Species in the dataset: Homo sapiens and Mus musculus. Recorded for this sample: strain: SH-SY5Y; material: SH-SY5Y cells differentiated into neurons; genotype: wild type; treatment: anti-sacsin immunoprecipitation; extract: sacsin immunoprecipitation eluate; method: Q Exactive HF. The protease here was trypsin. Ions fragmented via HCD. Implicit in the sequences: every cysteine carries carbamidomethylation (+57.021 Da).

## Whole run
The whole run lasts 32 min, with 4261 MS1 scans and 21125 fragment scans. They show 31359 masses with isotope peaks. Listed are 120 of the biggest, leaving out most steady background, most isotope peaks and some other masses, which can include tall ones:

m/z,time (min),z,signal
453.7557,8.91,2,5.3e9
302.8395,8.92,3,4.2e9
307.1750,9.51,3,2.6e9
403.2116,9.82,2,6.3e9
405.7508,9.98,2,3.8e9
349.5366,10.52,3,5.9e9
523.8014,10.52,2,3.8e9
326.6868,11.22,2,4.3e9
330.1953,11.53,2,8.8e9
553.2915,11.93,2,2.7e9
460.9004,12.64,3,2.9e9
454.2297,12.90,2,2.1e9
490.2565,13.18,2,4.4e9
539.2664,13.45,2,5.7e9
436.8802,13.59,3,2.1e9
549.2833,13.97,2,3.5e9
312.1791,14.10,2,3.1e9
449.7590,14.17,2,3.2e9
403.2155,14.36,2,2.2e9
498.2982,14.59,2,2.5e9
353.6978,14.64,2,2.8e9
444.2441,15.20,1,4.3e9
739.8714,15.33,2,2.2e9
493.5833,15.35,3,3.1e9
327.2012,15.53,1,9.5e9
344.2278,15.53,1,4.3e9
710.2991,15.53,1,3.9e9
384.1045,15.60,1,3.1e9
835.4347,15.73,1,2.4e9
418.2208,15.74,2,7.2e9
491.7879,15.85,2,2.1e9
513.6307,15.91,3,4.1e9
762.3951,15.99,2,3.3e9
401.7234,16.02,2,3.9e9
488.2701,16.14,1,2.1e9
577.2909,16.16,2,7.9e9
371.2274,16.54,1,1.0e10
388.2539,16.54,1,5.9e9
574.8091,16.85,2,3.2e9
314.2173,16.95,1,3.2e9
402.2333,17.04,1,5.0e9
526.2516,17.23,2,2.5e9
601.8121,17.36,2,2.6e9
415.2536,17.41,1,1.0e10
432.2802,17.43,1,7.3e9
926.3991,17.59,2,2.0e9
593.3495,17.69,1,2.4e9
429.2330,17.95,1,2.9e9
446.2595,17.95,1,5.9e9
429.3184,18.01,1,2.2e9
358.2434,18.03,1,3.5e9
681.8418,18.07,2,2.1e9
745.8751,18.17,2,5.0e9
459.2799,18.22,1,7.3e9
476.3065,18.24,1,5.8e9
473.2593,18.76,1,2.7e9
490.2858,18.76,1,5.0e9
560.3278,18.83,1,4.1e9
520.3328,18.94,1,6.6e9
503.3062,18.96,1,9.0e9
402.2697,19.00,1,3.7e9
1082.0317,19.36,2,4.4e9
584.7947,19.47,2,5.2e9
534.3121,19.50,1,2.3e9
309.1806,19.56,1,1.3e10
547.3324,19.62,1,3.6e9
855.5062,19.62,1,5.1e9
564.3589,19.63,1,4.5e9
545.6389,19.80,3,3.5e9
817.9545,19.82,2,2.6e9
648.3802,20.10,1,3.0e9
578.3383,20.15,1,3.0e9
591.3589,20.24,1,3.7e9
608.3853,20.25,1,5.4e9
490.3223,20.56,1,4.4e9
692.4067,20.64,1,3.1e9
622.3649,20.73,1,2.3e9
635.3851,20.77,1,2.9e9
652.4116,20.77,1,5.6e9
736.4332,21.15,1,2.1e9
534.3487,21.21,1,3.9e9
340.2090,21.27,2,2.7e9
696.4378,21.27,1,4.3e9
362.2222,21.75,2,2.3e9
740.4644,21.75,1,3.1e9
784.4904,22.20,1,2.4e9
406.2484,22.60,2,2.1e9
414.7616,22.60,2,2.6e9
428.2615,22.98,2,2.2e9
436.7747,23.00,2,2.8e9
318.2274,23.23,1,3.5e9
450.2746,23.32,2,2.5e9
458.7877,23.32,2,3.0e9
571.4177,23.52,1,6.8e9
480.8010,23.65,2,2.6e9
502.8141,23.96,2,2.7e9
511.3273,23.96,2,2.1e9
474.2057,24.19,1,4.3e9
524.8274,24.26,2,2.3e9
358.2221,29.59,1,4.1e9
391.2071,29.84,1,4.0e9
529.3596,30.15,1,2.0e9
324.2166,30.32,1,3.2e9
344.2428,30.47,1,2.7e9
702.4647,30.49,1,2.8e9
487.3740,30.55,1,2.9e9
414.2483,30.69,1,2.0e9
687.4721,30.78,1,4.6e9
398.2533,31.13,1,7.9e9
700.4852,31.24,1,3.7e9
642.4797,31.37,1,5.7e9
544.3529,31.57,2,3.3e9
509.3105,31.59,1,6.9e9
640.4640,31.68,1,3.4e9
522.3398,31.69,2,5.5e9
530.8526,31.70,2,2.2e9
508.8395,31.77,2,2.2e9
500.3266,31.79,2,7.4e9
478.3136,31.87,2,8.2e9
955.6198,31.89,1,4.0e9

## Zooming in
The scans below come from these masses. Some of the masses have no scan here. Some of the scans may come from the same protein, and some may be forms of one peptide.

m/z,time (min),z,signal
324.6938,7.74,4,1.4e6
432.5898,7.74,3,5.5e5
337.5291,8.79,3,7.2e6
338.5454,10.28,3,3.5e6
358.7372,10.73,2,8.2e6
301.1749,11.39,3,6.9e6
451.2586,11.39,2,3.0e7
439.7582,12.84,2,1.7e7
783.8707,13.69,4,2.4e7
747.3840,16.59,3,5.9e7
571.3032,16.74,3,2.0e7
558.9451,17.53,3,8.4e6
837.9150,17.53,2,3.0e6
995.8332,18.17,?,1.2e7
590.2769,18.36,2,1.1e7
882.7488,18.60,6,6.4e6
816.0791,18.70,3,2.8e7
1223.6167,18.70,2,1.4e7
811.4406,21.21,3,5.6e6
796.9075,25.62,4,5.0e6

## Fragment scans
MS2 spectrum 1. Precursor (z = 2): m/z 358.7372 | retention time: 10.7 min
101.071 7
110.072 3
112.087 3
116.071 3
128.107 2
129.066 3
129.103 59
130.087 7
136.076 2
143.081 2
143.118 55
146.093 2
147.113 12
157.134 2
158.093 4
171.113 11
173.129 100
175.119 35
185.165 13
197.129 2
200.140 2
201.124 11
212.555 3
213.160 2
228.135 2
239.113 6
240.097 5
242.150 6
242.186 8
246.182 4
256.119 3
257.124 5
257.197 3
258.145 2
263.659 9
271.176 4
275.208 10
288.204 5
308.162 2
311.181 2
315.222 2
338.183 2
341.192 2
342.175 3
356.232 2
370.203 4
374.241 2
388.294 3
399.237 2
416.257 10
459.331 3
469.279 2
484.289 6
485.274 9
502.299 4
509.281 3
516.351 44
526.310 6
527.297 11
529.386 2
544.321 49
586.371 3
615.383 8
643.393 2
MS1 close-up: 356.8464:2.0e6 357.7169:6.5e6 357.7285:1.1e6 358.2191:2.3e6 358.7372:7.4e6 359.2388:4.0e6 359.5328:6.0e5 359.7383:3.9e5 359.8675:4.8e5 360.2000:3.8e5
Explained peaks: 147.113 -> y1, 275.208 -> y2, 388.294 -> y3, 459.331 -> y4, 516.351 -> y5, 315.222 -> y6 2+, 201.124 -> b2, 258.145 -> b3, 129.103 -> y1-H2O, 130.087 -> y1-NH3, 257.197 -> y2-H2O, 173.129 -> a2, 242.150 -> LGA internal
Proposed peptide: SLGALKK
Confidence: high
Source protein: Transducin beta-like protein 2 (TBL2, Q9Y4P3)

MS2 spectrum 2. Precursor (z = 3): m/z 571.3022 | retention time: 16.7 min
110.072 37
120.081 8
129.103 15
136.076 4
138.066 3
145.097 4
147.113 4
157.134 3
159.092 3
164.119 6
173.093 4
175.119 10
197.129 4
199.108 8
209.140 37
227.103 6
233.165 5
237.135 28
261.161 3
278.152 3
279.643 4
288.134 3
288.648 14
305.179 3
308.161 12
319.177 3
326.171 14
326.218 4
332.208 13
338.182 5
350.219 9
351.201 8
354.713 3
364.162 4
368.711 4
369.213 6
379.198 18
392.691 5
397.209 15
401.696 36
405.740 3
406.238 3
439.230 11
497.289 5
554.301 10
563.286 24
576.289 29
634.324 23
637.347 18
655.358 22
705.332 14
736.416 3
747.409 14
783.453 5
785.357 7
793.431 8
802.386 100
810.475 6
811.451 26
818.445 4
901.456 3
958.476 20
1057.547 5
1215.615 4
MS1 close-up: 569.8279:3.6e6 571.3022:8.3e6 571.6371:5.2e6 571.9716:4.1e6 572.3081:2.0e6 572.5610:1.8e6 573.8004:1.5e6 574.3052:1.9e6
Explained peaks: 175.119 -> y1, 338.182 -> y2, 439.230 -> y3, 576.289 -> y4, 288.648 -> y4 2+, 705.332 -> y5, 802.386 -> y6, 401.696 -> y6 2+, 901.456 -> y7, 958.476 -> y8, 1057.547 -> y9, 1215.615 -> y11, 237.135 -> b2, 350.219 -> b3, 497.289 -> b4, 655.358 -> b6, 811.451 -> b8, 279.643 -> y4-H2O 2+, 785.357 -> y6-NH3, 392.691 -> y6-H2O 2+, 332.208 -> b3-H2O, 319.177 -> b6-H2O 2+, 736.416 -> b7-H2O, 368.711 -> b7-H2O 2+, 793.431 -> b8-H2O, 209.140 -> a2, 783.453 -> a8, 197.129 -> VP internal, 199.108 -> PE-CO internal, 227.103 -> PE internal, 233.165 -> LF-CO internal, 261.161 -> LF internal, 308.161 -> VPE-H2O internal, 326.171 -> VPE internal, 364.162 -> PEH internal, 110.072 -> Imm-H, 120.081 -> Imm-F, 136.076 -> Imm-Y
Proposed peptide: HVLFGTVGVPEHTYR
Confidence: high
Source protein: Thy-1 membrane glycoprotein (THY1, P04216)

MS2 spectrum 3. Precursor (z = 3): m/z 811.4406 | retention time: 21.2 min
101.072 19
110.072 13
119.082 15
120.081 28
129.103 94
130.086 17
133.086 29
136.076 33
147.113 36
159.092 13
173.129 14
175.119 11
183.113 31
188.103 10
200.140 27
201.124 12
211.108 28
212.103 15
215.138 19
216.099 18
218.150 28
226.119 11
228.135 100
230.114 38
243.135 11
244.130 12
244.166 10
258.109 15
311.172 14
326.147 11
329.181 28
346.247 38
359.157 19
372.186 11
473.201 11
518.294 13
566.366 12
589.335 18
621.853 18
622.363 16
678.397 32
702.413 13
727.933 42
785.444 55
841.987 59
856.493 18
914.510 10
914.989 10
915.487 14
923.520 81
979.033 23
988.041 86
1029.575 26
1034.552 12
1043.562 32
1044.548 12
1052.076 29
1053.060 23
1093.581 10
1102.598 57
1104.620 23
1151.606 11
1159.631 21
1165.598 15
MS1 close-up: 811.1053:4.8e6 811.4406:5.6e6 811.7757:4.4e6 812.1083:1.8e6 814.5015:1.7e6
Explained peaks: 147.113 -> y1, 218.150 -> y2, 346.247 -> y3, 518.294 -> y5, 589.335 -> y6, 702.413 -> y7, 1029.575 -> y10, 621.853 -> y12 2+, 678.397 -> y13 2+, 727.933 -> y14 2+, 785.444 -> y15 2+, 841.987 -> y16 2+, 923.520 -> y17 2+, 988.041 -> y18 2+, 1052.076 -> y19 2+, 1102.598 -> y20 2+, 1159.631 -> y21 2+, 228.135 -> b2, 329.181 -> b3, 129.103 -> y1-H2O, 130.086 -> y1-NH3, 201.124 -> y2-NH3, 914.510 -> y9-H2O, 915.487 -> y9-NH3, 979.033 -> y18-H2O 2+, 1043.562 -> y19-NH3 2+, 1093.581 -> y20-H2O 2+, 211.108 -> b2-NH3, 311.172 -> b3-H2O, 200.140 -> a2, 188.103 -> NT-CO internal, 212.103 -> TQ-H2O internal, 216.099 -> NT internal, 230.114 -> TQ internal, 244.130 -> DK internal, 258.109 -> QE internal, 359.157 -> TQE internal, 372.186 -> AGDK internal, 473.201 -> NTQE internal, 101.072 -> Imm-Q, 136.076 -> Imm-Y
Proposed peptide: INTQEYLDVLGRPMVLAGDKAK at M+1
Confidence: high
Source protein: Voltage-dependent calcium channel subunit alpha-2/delta-1 (CACNA2D1, P54289)

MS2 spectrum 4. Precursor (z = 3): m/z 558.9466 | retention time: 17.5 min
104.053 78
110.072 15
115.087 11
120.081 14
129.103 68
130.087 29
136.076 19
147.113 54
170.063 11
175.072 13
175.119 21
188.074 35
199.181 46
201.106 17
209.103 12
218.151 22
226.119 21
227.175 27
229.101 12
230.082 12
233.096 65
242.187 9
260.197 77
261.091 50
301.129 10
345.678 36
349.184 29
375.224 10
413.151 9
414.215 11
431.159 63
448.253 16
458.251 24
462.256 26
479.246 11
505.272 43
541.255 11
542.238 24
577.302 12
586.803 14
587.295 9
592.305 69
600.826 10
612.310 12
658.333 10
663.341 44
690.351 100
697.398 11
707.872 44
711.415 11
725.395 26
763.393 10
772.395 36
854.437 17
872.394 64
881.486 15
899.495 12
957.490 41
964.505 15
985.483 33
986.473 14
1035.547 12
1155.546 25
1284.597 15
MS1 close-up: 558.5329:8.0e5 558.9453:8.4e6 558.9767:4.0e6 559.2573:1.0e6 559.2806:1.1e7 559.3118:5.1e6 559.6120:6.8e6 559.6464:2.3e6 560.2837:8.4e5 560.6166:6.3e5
Explained peaks: 147.113 -> y1, 260.197 -> y2, 375.224 -> y3, 462.256 -> y4, 690.351 -> y6, 345.678 -> y6 2+, 600.826 -> y11 2+, 658.333 -> y12 2+, 707.872 -> y13 2+, 772.395 -> y14 2+, 261.091 -> b2, 872.394 -> b8, 985.483 -> b9, 129.103 -> y1-H2O, 130.087 -> y1-NH3, 242.187 -> y2-H2O, 592.305 -> y11-NH3 2+, 763.393 -> y14-H2O 2+, 233.096 -> a2, 201.106 -> PM-CO internal, 229.101 -> PM internal, 431.159 -> PMSD internal, 104.053 -> Imm-M
Proposed peptide: MEVDRSPGLPMSDLK
Confidence: high
Source protein: Myosin phosphatase Rho-interacting protein (MPRIP, Q6WCQ1)

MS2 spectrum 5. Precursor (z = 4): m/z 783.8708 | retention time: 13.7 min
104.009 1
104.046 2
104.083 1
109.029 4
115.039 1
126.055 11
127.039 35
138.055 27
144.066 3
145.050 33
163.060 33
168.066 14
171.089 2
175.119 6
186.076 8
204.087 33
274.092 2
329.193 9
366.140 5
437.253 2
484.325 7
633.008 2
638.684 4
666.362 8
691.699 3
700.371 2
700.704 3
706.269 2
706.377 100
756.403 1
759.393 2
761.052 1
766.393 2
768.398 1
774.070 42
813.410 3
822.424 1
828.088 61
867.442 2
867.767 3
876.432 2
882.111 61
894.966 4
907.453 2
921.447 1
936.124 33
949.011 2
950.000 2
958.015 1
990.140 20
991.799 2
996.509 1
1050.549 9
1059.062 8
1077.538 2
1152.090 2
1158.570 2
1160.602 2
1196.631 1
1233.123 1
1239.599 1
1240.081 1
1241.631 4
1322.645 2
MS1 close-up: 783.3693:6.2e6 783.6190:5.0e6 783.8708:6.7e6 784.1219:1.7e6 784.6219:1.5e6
Explained peaks: -
Proposed peptide: not identified

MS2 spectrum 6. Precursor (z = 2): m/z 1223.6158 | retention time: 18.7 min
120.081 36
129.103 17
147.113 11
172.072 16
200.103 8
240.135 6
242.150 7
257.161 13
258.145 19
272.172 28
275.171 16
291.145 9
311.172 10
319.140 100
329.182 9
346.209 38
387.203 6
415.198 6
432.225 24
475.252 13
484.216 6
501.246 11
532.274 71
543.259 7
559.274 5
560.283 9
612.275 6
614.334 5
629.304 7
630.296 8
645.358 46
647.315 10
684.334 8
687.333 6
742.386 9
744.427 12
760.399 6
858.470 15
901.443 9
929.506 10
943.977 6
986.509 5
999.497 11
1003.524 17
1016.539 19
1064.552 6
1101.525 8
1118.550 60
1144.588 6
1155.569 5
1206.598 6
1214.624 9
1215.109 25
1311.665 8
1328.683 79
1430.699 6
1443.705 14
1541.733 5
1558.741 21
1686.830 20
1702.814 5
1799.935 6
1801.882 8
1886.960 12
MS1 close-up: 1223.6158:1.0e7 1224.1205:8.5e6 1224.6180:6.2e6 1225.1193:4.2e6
Explained peaks: 147.113 -> y1, 275.171 -> y2, 346.209 -> y3, 475.252 -> y4, 532.274 -> y5, 645.358 -> y6, 744.427 -> y7, 858.470 -> y8, 929.506 -> y9, 1016.539 -> y10, 1144.588 -> y11, 1328.683 -> y13, 1443.705 -> y14, 1558.741 -> y15, 1686.830 -> y16, 1886.960 -> y18, 943.977 -> y18 2+, 1064.552 -> y20 2+, 172.072 -> b2, 319.140 -> b3, 432.225 -> b4, 560.283 -> b5, 647.315 -> b6, 760.399 -> b7, 1003.524 -> b9, 1118.550 -> b10, 1430.699 -> b13, 1702.814 -> b16, 1801.882 -> b17, 901.443 -> b17 2+, 129.103 -> y1-H2O, 257.161 -> y2-H2O, 258.145 -> y2-NH3, 329.182 -> y3-NH3, 1311.665 -> y13-NH3, 415.198 -> b4-NH3, 543.259 -> b5-NH3, 629.304 -> b6-H2O, 742.386 -> b7-H2O, 1101.525 -> b10-NH3, 291.145 -> a3, 1215.109 -> p-NH3 2+, 200.103 -> AQ internal, 242.150 -> IQ internal, 120.081 -> Imm-F
Proposed peptide: NGFIQSLKDDPSQSANVLGEAQK
Confidence: high
Source protein: Immunoglobulin G-binding protein A (spa, P38507, Staphylococcus aureus), a common contaminant

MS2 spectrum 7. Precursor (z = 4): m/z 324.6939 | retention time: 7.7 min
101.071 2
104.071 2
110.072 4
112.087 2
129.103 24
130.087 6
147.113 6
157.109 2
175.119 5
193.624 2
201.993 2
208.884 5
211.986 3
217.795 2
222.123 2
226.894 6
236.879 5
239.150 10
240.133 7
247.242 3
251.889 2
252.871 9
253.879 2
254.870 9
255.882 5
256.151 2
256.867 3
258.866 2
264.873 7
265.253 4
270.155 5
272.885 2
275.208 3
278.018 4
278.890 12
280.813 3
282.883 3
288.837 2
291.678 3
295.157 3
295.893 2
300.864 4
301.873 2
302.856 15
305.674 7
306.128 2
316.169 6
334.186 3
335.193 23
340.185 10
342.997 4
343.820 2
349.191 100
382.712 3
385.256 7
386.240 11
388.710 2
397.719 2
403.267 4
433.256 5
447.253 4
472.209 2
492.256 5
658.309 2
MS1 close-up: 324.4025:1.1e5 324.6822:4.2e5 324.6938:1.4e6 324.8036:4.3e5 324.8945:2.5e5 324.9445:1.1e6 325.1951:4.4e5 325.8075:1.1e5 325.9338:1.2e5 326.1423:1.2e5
Explained peaks: 147.113 -> y1, 275.208 -> y2, 403.267 -> y3, 157.109 -> b2 2+, 270.155 -> b4 2+, 305.674 -> b5 2+, 349.191 -> b6 2+, 397.719 -> b7 2+, 447.253 -> b8 2+, 129.103 -> y1-H2O, 130.087 -> y1-NH3, 385.256 -> y3-H2O, 386.240 -> y3-NH3, 193.624 -> y3-NH3 2+, 340.185 -> b6-H2O 2+, 388.710 -> b7-H2O 2+, 101.071 -> Imm-Q, 112.087 -> Imm-R-NH3
Proposed peptide: RRPEASPVQKK
Confidence: high
Source protein: MAP7 domain-containing protein 1 (MAP7D1, Q3KQU3)

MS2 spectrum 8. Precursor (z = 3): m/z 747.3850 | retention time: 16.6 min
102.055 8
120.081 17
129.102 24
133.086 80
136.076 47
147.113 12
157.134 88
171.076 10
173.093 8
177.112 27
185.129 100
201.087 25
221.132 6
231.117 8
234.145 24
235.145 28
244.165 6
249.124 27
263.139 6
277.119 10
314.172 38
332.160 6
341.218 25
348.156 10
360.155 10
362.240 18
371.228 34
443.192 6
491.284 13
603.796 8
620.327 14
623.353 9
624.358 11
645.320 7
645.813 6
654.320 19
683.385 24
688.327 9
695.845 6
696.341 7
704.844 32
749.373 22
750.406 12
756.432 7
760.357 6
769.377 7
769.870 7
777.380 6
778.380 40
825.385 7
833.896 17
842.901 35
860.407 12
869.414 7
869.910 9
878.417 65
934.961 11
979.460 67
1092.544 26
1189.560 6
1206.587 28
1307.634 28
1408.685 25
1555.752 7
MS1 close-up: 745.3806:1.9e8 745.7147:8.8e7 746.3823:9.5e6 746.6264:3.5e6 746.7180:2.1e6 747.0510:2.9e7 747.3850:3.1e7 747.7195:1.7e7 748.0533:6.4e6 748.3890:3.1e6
Explained peaks: 147.113 -> y1, 234.145 -> y2, 1307.634 -> y12, 654.320 -> y12 2+, 1408.685 -> y13, 704.844 -> y13 2+, 129.102 -> y1-H2O, 173.093 -> y3-H2O 2+, 645.320 -> y12-H2O 2+, 645.813 -> y12-NH3 2+, 695.845 -> y13-H2O 2+, 102.055 -> Imm-E, 120.081 -> Imm-F, 696.341 -> y13-H2O 2+ iso1
Proposed peptide: QTVEFLLTKNANANAFNESK at M+1
Confidence: low
Source protein: Ankyrin repeat domain-containing protein 30B (ANKRD30B, Q9BXX2), if the peptide is right

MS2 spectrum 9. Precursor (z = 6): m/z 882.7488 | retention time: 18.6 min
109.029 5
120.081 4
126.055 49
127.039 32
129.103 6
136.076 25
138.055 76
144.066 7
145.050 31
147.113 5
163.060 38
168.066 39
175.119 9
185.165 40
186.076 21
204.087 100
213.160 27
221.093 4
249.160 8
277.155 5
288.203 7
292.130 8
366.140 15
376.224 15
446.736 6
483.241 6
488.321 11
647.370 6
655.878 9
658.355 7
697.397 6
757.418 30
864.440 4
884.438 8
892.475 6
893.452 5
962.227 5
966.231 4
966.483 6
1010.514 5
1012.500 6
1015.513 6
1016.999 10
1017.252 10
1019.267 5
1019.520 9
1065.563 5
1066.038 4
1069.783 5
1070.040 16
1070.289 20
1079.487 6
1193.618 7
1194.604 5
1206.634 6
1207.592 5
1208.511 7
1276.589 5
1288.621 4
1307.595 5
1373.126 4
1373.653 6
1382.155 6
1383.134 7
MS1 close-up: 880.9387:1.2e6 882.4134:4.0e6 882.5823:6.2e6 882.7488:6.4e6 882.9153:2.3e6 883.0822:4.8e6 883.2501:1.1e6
Explained peaks: -
Proposed peptide: unassigned

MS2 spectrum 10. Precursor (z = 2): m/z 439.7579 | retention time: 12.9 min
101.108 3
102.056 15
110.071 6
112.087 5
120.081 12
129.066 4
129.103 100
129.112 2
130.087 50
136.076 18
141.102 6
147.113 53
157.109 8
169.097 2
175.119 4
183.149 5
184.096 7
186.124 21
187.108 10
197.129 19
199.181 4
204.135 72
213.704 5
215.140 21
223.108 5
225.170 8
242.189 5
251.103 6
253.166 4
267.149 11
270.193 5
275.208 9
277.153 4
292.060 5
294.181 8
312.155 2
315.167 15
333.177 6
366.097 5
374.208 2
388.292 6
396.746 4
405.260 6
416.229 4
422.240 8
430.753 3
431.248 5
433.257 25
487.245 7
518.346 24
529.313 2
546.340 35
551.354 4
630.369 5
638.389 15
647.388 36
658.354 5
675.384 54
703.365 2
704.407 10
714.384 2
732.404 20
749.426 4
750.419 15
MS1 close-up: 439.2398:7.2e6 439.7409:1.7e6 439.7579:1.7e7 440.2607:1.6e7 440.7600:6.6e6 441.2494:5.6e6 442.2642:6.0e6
Explained peaks: 147.113 -> y1, 204.135 -> y2, 333.177 -> y3, 270.193 -> b2, 433.257 -> b3, 546.340 -> b4, 675.384 -> b5, 732.404 -> b6, 129.103 -> y1-H2O, 130.087 -> y1-NH3, 186.124 -> y2-H2O, 187.108 -> y2-NH3, 315.167 -> y3-H2O, 253.166 -> b2-NH3, 416.229 -> b3-NH3, 529.313 -> b4-NH3, 658.354 -> b5-NH3, 129.112 -> a1, 405.260 -> a3, 518.346 -> a4, 647.388 -> a5, 704.407 -> a6, 430.753 -> p-H2O 2+, 431.248 -> p-NH3 2+, 277.153 -> IY internal, 101.108 -> Imm-K, 102.056 -> Imm-E, 112.087 -> Imm-R-NH3, 136.076 -> Imm-Y
Proposed peptide: RIYLEGK
Confidence: high
Source protein: Single-stranded DNA-binding protein, mitochondrial (SSBP1, Q04837)

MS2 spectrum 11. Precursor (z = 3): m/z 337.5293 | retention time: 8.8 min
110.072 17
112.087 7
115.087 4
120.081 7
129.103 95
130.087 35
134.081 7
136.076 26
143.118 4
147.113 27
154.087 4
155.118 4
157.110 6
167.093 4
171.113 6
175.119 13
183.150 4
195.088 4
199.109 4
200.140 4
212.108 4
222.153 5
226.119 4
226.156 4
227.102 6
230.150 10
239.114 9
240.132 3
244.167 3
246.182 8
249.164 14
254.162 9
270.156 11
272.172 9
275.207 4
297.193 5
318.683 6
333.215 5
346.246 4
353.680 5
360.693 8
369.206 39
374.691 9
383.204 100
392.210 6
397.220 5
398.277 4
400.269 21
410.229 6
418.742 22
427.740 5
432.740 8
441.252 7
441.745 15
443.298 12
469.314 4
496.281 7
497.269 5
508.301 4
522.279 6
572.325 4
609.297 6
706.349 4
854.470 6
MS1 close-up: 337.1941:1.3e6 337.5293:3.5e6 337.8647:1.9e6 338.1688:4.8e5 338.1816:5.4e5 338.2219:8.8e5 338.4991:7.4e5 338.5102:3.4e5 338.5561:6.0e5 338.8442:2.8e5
Explained peaks: 147.113 -> y1, 246.182 -> y2, 854.470 -> y7, 427.740 -> y7 2+, 254.162 -> b2, 383.204 -> b3, 270.156 -> b4 2+, 318.683 -> b5 2+, 432.740 -> b7 2+, 129.103 -> y1-H2O, 130.087 -> y1-NH3, 522.279 -> b4-NH3, 374.691 -> b6-NH3 2+, 609.297 -> PERPE internal, 112.087 -> Imm-R-NH3
Proposed peptide: RPERPEVK
Confidence: high
Source protein: Pleckstrin homology domain-containing family A member 6 (PLEKHA6, Q9Y2H5)

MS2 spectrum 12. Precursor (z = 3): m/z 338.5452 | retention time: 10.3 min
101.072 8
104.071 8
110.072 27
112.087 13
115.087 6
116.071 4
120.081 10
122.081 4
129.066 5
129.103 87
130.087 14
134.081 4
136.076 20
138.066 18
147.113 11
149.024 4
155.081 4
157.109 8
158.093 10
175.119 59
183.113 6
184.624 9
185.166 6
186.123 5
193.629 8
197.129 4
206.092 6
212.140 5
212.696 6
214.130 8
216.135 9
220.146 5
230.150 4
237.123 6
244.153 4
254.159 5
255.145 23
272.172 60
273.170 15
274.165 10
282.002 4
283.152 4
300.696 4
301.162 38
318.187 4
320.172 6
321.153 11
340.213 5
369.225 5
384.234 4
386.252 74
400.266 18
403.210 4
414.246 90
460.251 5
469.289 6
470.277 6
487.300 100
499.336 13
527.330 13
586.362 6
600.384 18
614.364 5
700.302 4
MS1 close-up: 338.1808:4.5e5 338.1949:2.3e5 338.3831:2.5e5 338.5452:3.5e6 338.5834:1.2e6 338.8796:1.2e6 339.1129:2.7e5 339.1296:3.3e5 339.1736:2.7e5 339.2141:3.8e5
Explained peaks: 175.119 -> y1, 272.172 -> y2, 400.266 -> y3, 487.300 -> y4, 244.153 -> y4 2+, 600.384 -> y5, 300.696 -> y5 2+, 214.130 -> b2, 301.162 -> b3, 414.246 -> b4, 527.330 -> b5, 614.364 -> b6, 157.109 -> y1-H2O, 158.093 -> y1-NH3, 254.159 -> y2-H2O, 255.145 -> y2-NH3, 469.289 -> y4-H2O, 470.277 -> y4-NH3, 283.152 -> b3-H2O, 273.170 -> a3, 386.252 -> a4, 499.336 -> a5, 216.135 -> SK internal, 112.087 -> Imm-R-NH3
Proposed peptide: RGSILSKPR
Confidence: high
Source protein: Potassium voltage-gated channel subfamily KQT member 2 (KCNQ2, O43526)

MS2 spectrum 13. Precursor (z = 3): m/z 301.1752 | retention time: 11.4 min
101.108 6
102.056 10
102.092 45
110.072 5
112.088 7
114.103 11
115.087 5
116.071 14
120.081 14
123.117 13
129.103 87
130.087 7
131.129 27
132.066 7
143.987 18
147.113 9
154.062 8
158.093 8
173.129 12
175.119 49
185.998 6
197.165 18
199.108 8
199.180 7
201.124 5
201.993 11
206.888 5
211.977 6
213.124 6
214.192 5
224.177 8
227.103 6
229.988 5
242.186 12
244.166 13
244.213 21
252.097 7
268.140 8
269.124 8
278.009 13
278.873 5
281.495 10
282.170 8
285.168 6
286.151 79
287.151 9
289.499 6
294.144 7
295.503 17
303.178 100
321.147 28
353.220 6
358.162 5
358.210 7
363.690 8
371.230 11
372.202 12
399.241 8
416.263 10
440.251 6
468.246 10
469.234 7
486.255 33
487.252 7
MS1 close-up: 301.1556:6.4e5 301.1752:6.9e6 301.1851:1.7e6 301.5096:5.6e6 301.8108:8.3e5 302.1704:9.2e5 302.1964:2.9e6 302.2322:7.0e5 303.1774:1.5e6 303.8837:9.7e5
Explained peaks: 175.119 -> y1, 303.178 -> y2, 416.263 -> y3, 242.186 -> b2, 371.230 -> b3, 486.255 -> b4, 158.093 -> y1-NH3, 285.168 -> y2-H2O, 286.151 -> y2-NH3, 224.177 -> b2-H2O, 353.220 -> b3-H2O, 468.246 -> b4-H2O, 469.234 -> b4-NH3, 101.108 -> a1, 214.192 -> a2, 295.503 -> p-NH3 3+, 358.162 -> IED internal, 102.056 -> Imm-E, 112.088 -> Imm-R-NH3
Proposed peptide: KIEDLQR
Confidence: high
Source protein: Myosin phosphatase Rho-interacting protein (MPRIP, Q6WCQ1)

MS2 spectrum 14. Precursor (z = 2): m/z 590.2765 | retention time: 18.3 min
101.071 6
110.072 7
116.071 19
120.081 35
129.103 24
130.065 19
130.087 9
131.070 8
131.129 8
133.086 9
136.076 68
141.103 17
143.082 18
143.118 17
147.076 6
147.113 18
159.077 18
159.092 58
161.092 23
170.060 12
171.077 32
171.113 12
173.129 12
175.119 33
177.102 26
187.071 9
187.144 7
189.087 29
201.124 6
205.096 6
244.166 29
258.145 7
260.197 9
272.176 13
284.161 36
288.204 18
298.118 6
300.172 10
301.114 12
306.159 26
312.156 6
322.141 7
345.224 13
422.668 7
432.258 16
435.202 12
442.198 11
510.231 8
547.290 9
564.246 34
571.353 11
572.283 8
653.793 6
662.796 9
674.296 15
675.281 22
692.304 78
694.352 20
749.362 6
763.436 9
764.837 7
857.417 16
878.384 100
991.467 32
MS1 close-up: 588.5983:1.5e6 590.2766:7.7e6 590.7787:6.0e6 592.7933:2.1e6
Explained peaks: 175.119 -> y1, 306.159 -> y2, 435.202 -> y3, 564.246 -> y4, 692.304 -> y5, 878.384 -> y6, 991.467 -> y7, 189.087 -> b2, 674.296 -> y5-H2O, 675.281 -> y5-NH3, 171.077 -> b2-H2O, 284.161 -> b3-H2O, 161.092 -> a2, 272.176 -> LW-CO internal, 300.172 -> LW internal, 101.071 -> Imm-Q, 159.092 -> Imm-W
Proposed peptide: STLWQEEMR
Confidence: high
Source protein: Myosin phosphatase Rho-interacting protein (MPRIP, Q6WCQ1)

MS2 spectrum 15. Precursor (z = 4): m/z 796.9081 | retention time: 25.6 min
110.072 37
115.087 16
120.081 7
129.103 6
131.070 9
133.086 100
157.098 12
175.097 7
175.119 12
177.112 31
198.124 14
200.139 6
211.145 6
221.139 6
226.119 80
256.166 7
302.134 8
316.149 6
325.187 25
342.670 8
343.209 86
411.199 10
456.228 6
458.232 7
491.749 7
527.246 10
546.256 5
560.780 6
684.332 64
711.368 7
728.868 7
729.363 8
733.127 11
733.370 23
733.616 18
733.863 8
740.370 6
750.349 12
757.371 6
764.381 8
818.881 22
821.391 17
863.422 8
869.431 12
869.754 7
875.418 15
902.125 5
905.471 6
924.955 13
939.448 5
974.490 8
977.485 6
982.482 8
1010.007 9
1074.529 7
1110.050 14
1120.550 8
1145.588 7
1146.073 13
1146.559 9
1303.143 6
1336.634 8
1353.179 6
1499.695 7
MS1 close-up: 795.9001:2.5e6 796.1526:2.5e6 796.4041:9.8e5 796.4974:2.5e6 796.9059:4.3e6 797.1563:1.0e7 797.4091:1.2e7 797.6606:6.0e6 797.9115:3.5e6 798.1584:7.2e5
Explained peaks: 175.119 -> y1, 343.209 -> y3, 458.232 -> y4, 684.332 -> y6, 342.670 -> y6 2+, 821.391 -> y7, 411.199 -> y7 2+, 1120.550 -> y9, 560.780 -> y9 2+, 1336.634 -> y11, 1499.695 -> y12, 750.349 -> y12 2+, 818.881 -> y13 2+, 546.256 -> y13 3+, 875.418 -> y14 2+, 924.955 -> y15 2+, 974.490 -> y16 2+, 1010.007 -> y17 2+, 1074.529 -> y18 2+, 1110.050 -> y19 2+, 740.370 -> y19 3+, 1303.143 -> y23 2+, 902.125 -> y24 3+, 157.098 -> b2, 256.166 -> b3, 129.103 -> a2, 198.124 -> PQ-CO internal, 226.119 -> PQ internal, 302.134 -> VSD internal, 316.149 -> SDL internal, 325.187 -> VPQ internal, 527.246 -> PQVSD internal, 110.072 -> Imm-H
Proposed peptide: VGVPQVSDLAAEAVVLHYTDWLHPEDPAR
Confidence: high
Source protein: Acetylcholinesterase (ACHE, P22303)

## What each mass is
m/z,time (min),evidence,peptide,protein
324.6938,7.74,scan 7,RRPEASPVQKK,MAP7D1
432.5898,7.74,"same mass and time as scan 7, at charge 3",RRPEASPVQKK,MAP7D1
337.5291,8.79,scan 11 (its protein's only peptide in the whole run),RPERPEVK,PLEKHA6 (rests on one peptide)
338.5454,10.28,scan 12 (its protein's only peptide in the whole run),RGSILSKPR,KCNQ2 (rests on one peptide)
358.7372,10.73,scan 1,SLGALKK,TBL2
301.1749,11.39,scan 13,KIEDLQR,MPRIP
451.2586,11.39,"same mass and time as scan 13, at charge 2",KIEDLQR,MPRIP
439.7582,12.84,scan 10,RIYLEGK,SSBP1
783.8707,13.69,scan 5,unknown,-
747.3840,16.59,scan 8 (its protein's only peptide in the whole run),QTVEFLLTKNANANAFNESK at M+1 (uncertain),"ANKRD30B, if the peptide is right (rests on one peptide)"
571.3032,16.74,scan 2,HVLFGTVGVPEHTYR,THY1
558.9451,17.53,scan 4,MEVDRSPGLPMSDLK,MPRIP
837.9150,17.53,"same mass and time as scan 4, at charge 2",MEVDRSPGLPMSDLK,MPRIP
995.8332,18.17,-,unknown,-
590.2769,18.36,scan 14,STLWQEEMR,MPRIP
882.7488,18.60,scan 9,unknown,-
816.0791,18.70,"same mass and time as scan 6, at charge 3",NGFIQSLKDDPSQSANVLGEAQK,"spa of Staphylococcus aureus, a contaminant"
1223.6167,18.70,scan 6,NGFIQSLKDDPSQSANVLGEAQK,"spa of Staphylococcus aureus, a contaminant"
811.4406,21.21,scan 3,INTQEYLDVLGRPMVLAGDKAK at M+1,CACNA2D1
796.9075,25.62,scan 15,VGVPQVSDLAAEAVVLHYTDWLHPEDPAR,ACHE

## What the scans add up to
- Scans 4, 13 and 14: 3 peptides of Myosin phosphatase Rho-interacting protein (MPRIP, Q6WCQ1). These scans cover residues 201-209, 614-628 and 738-744 of its 1025 residues.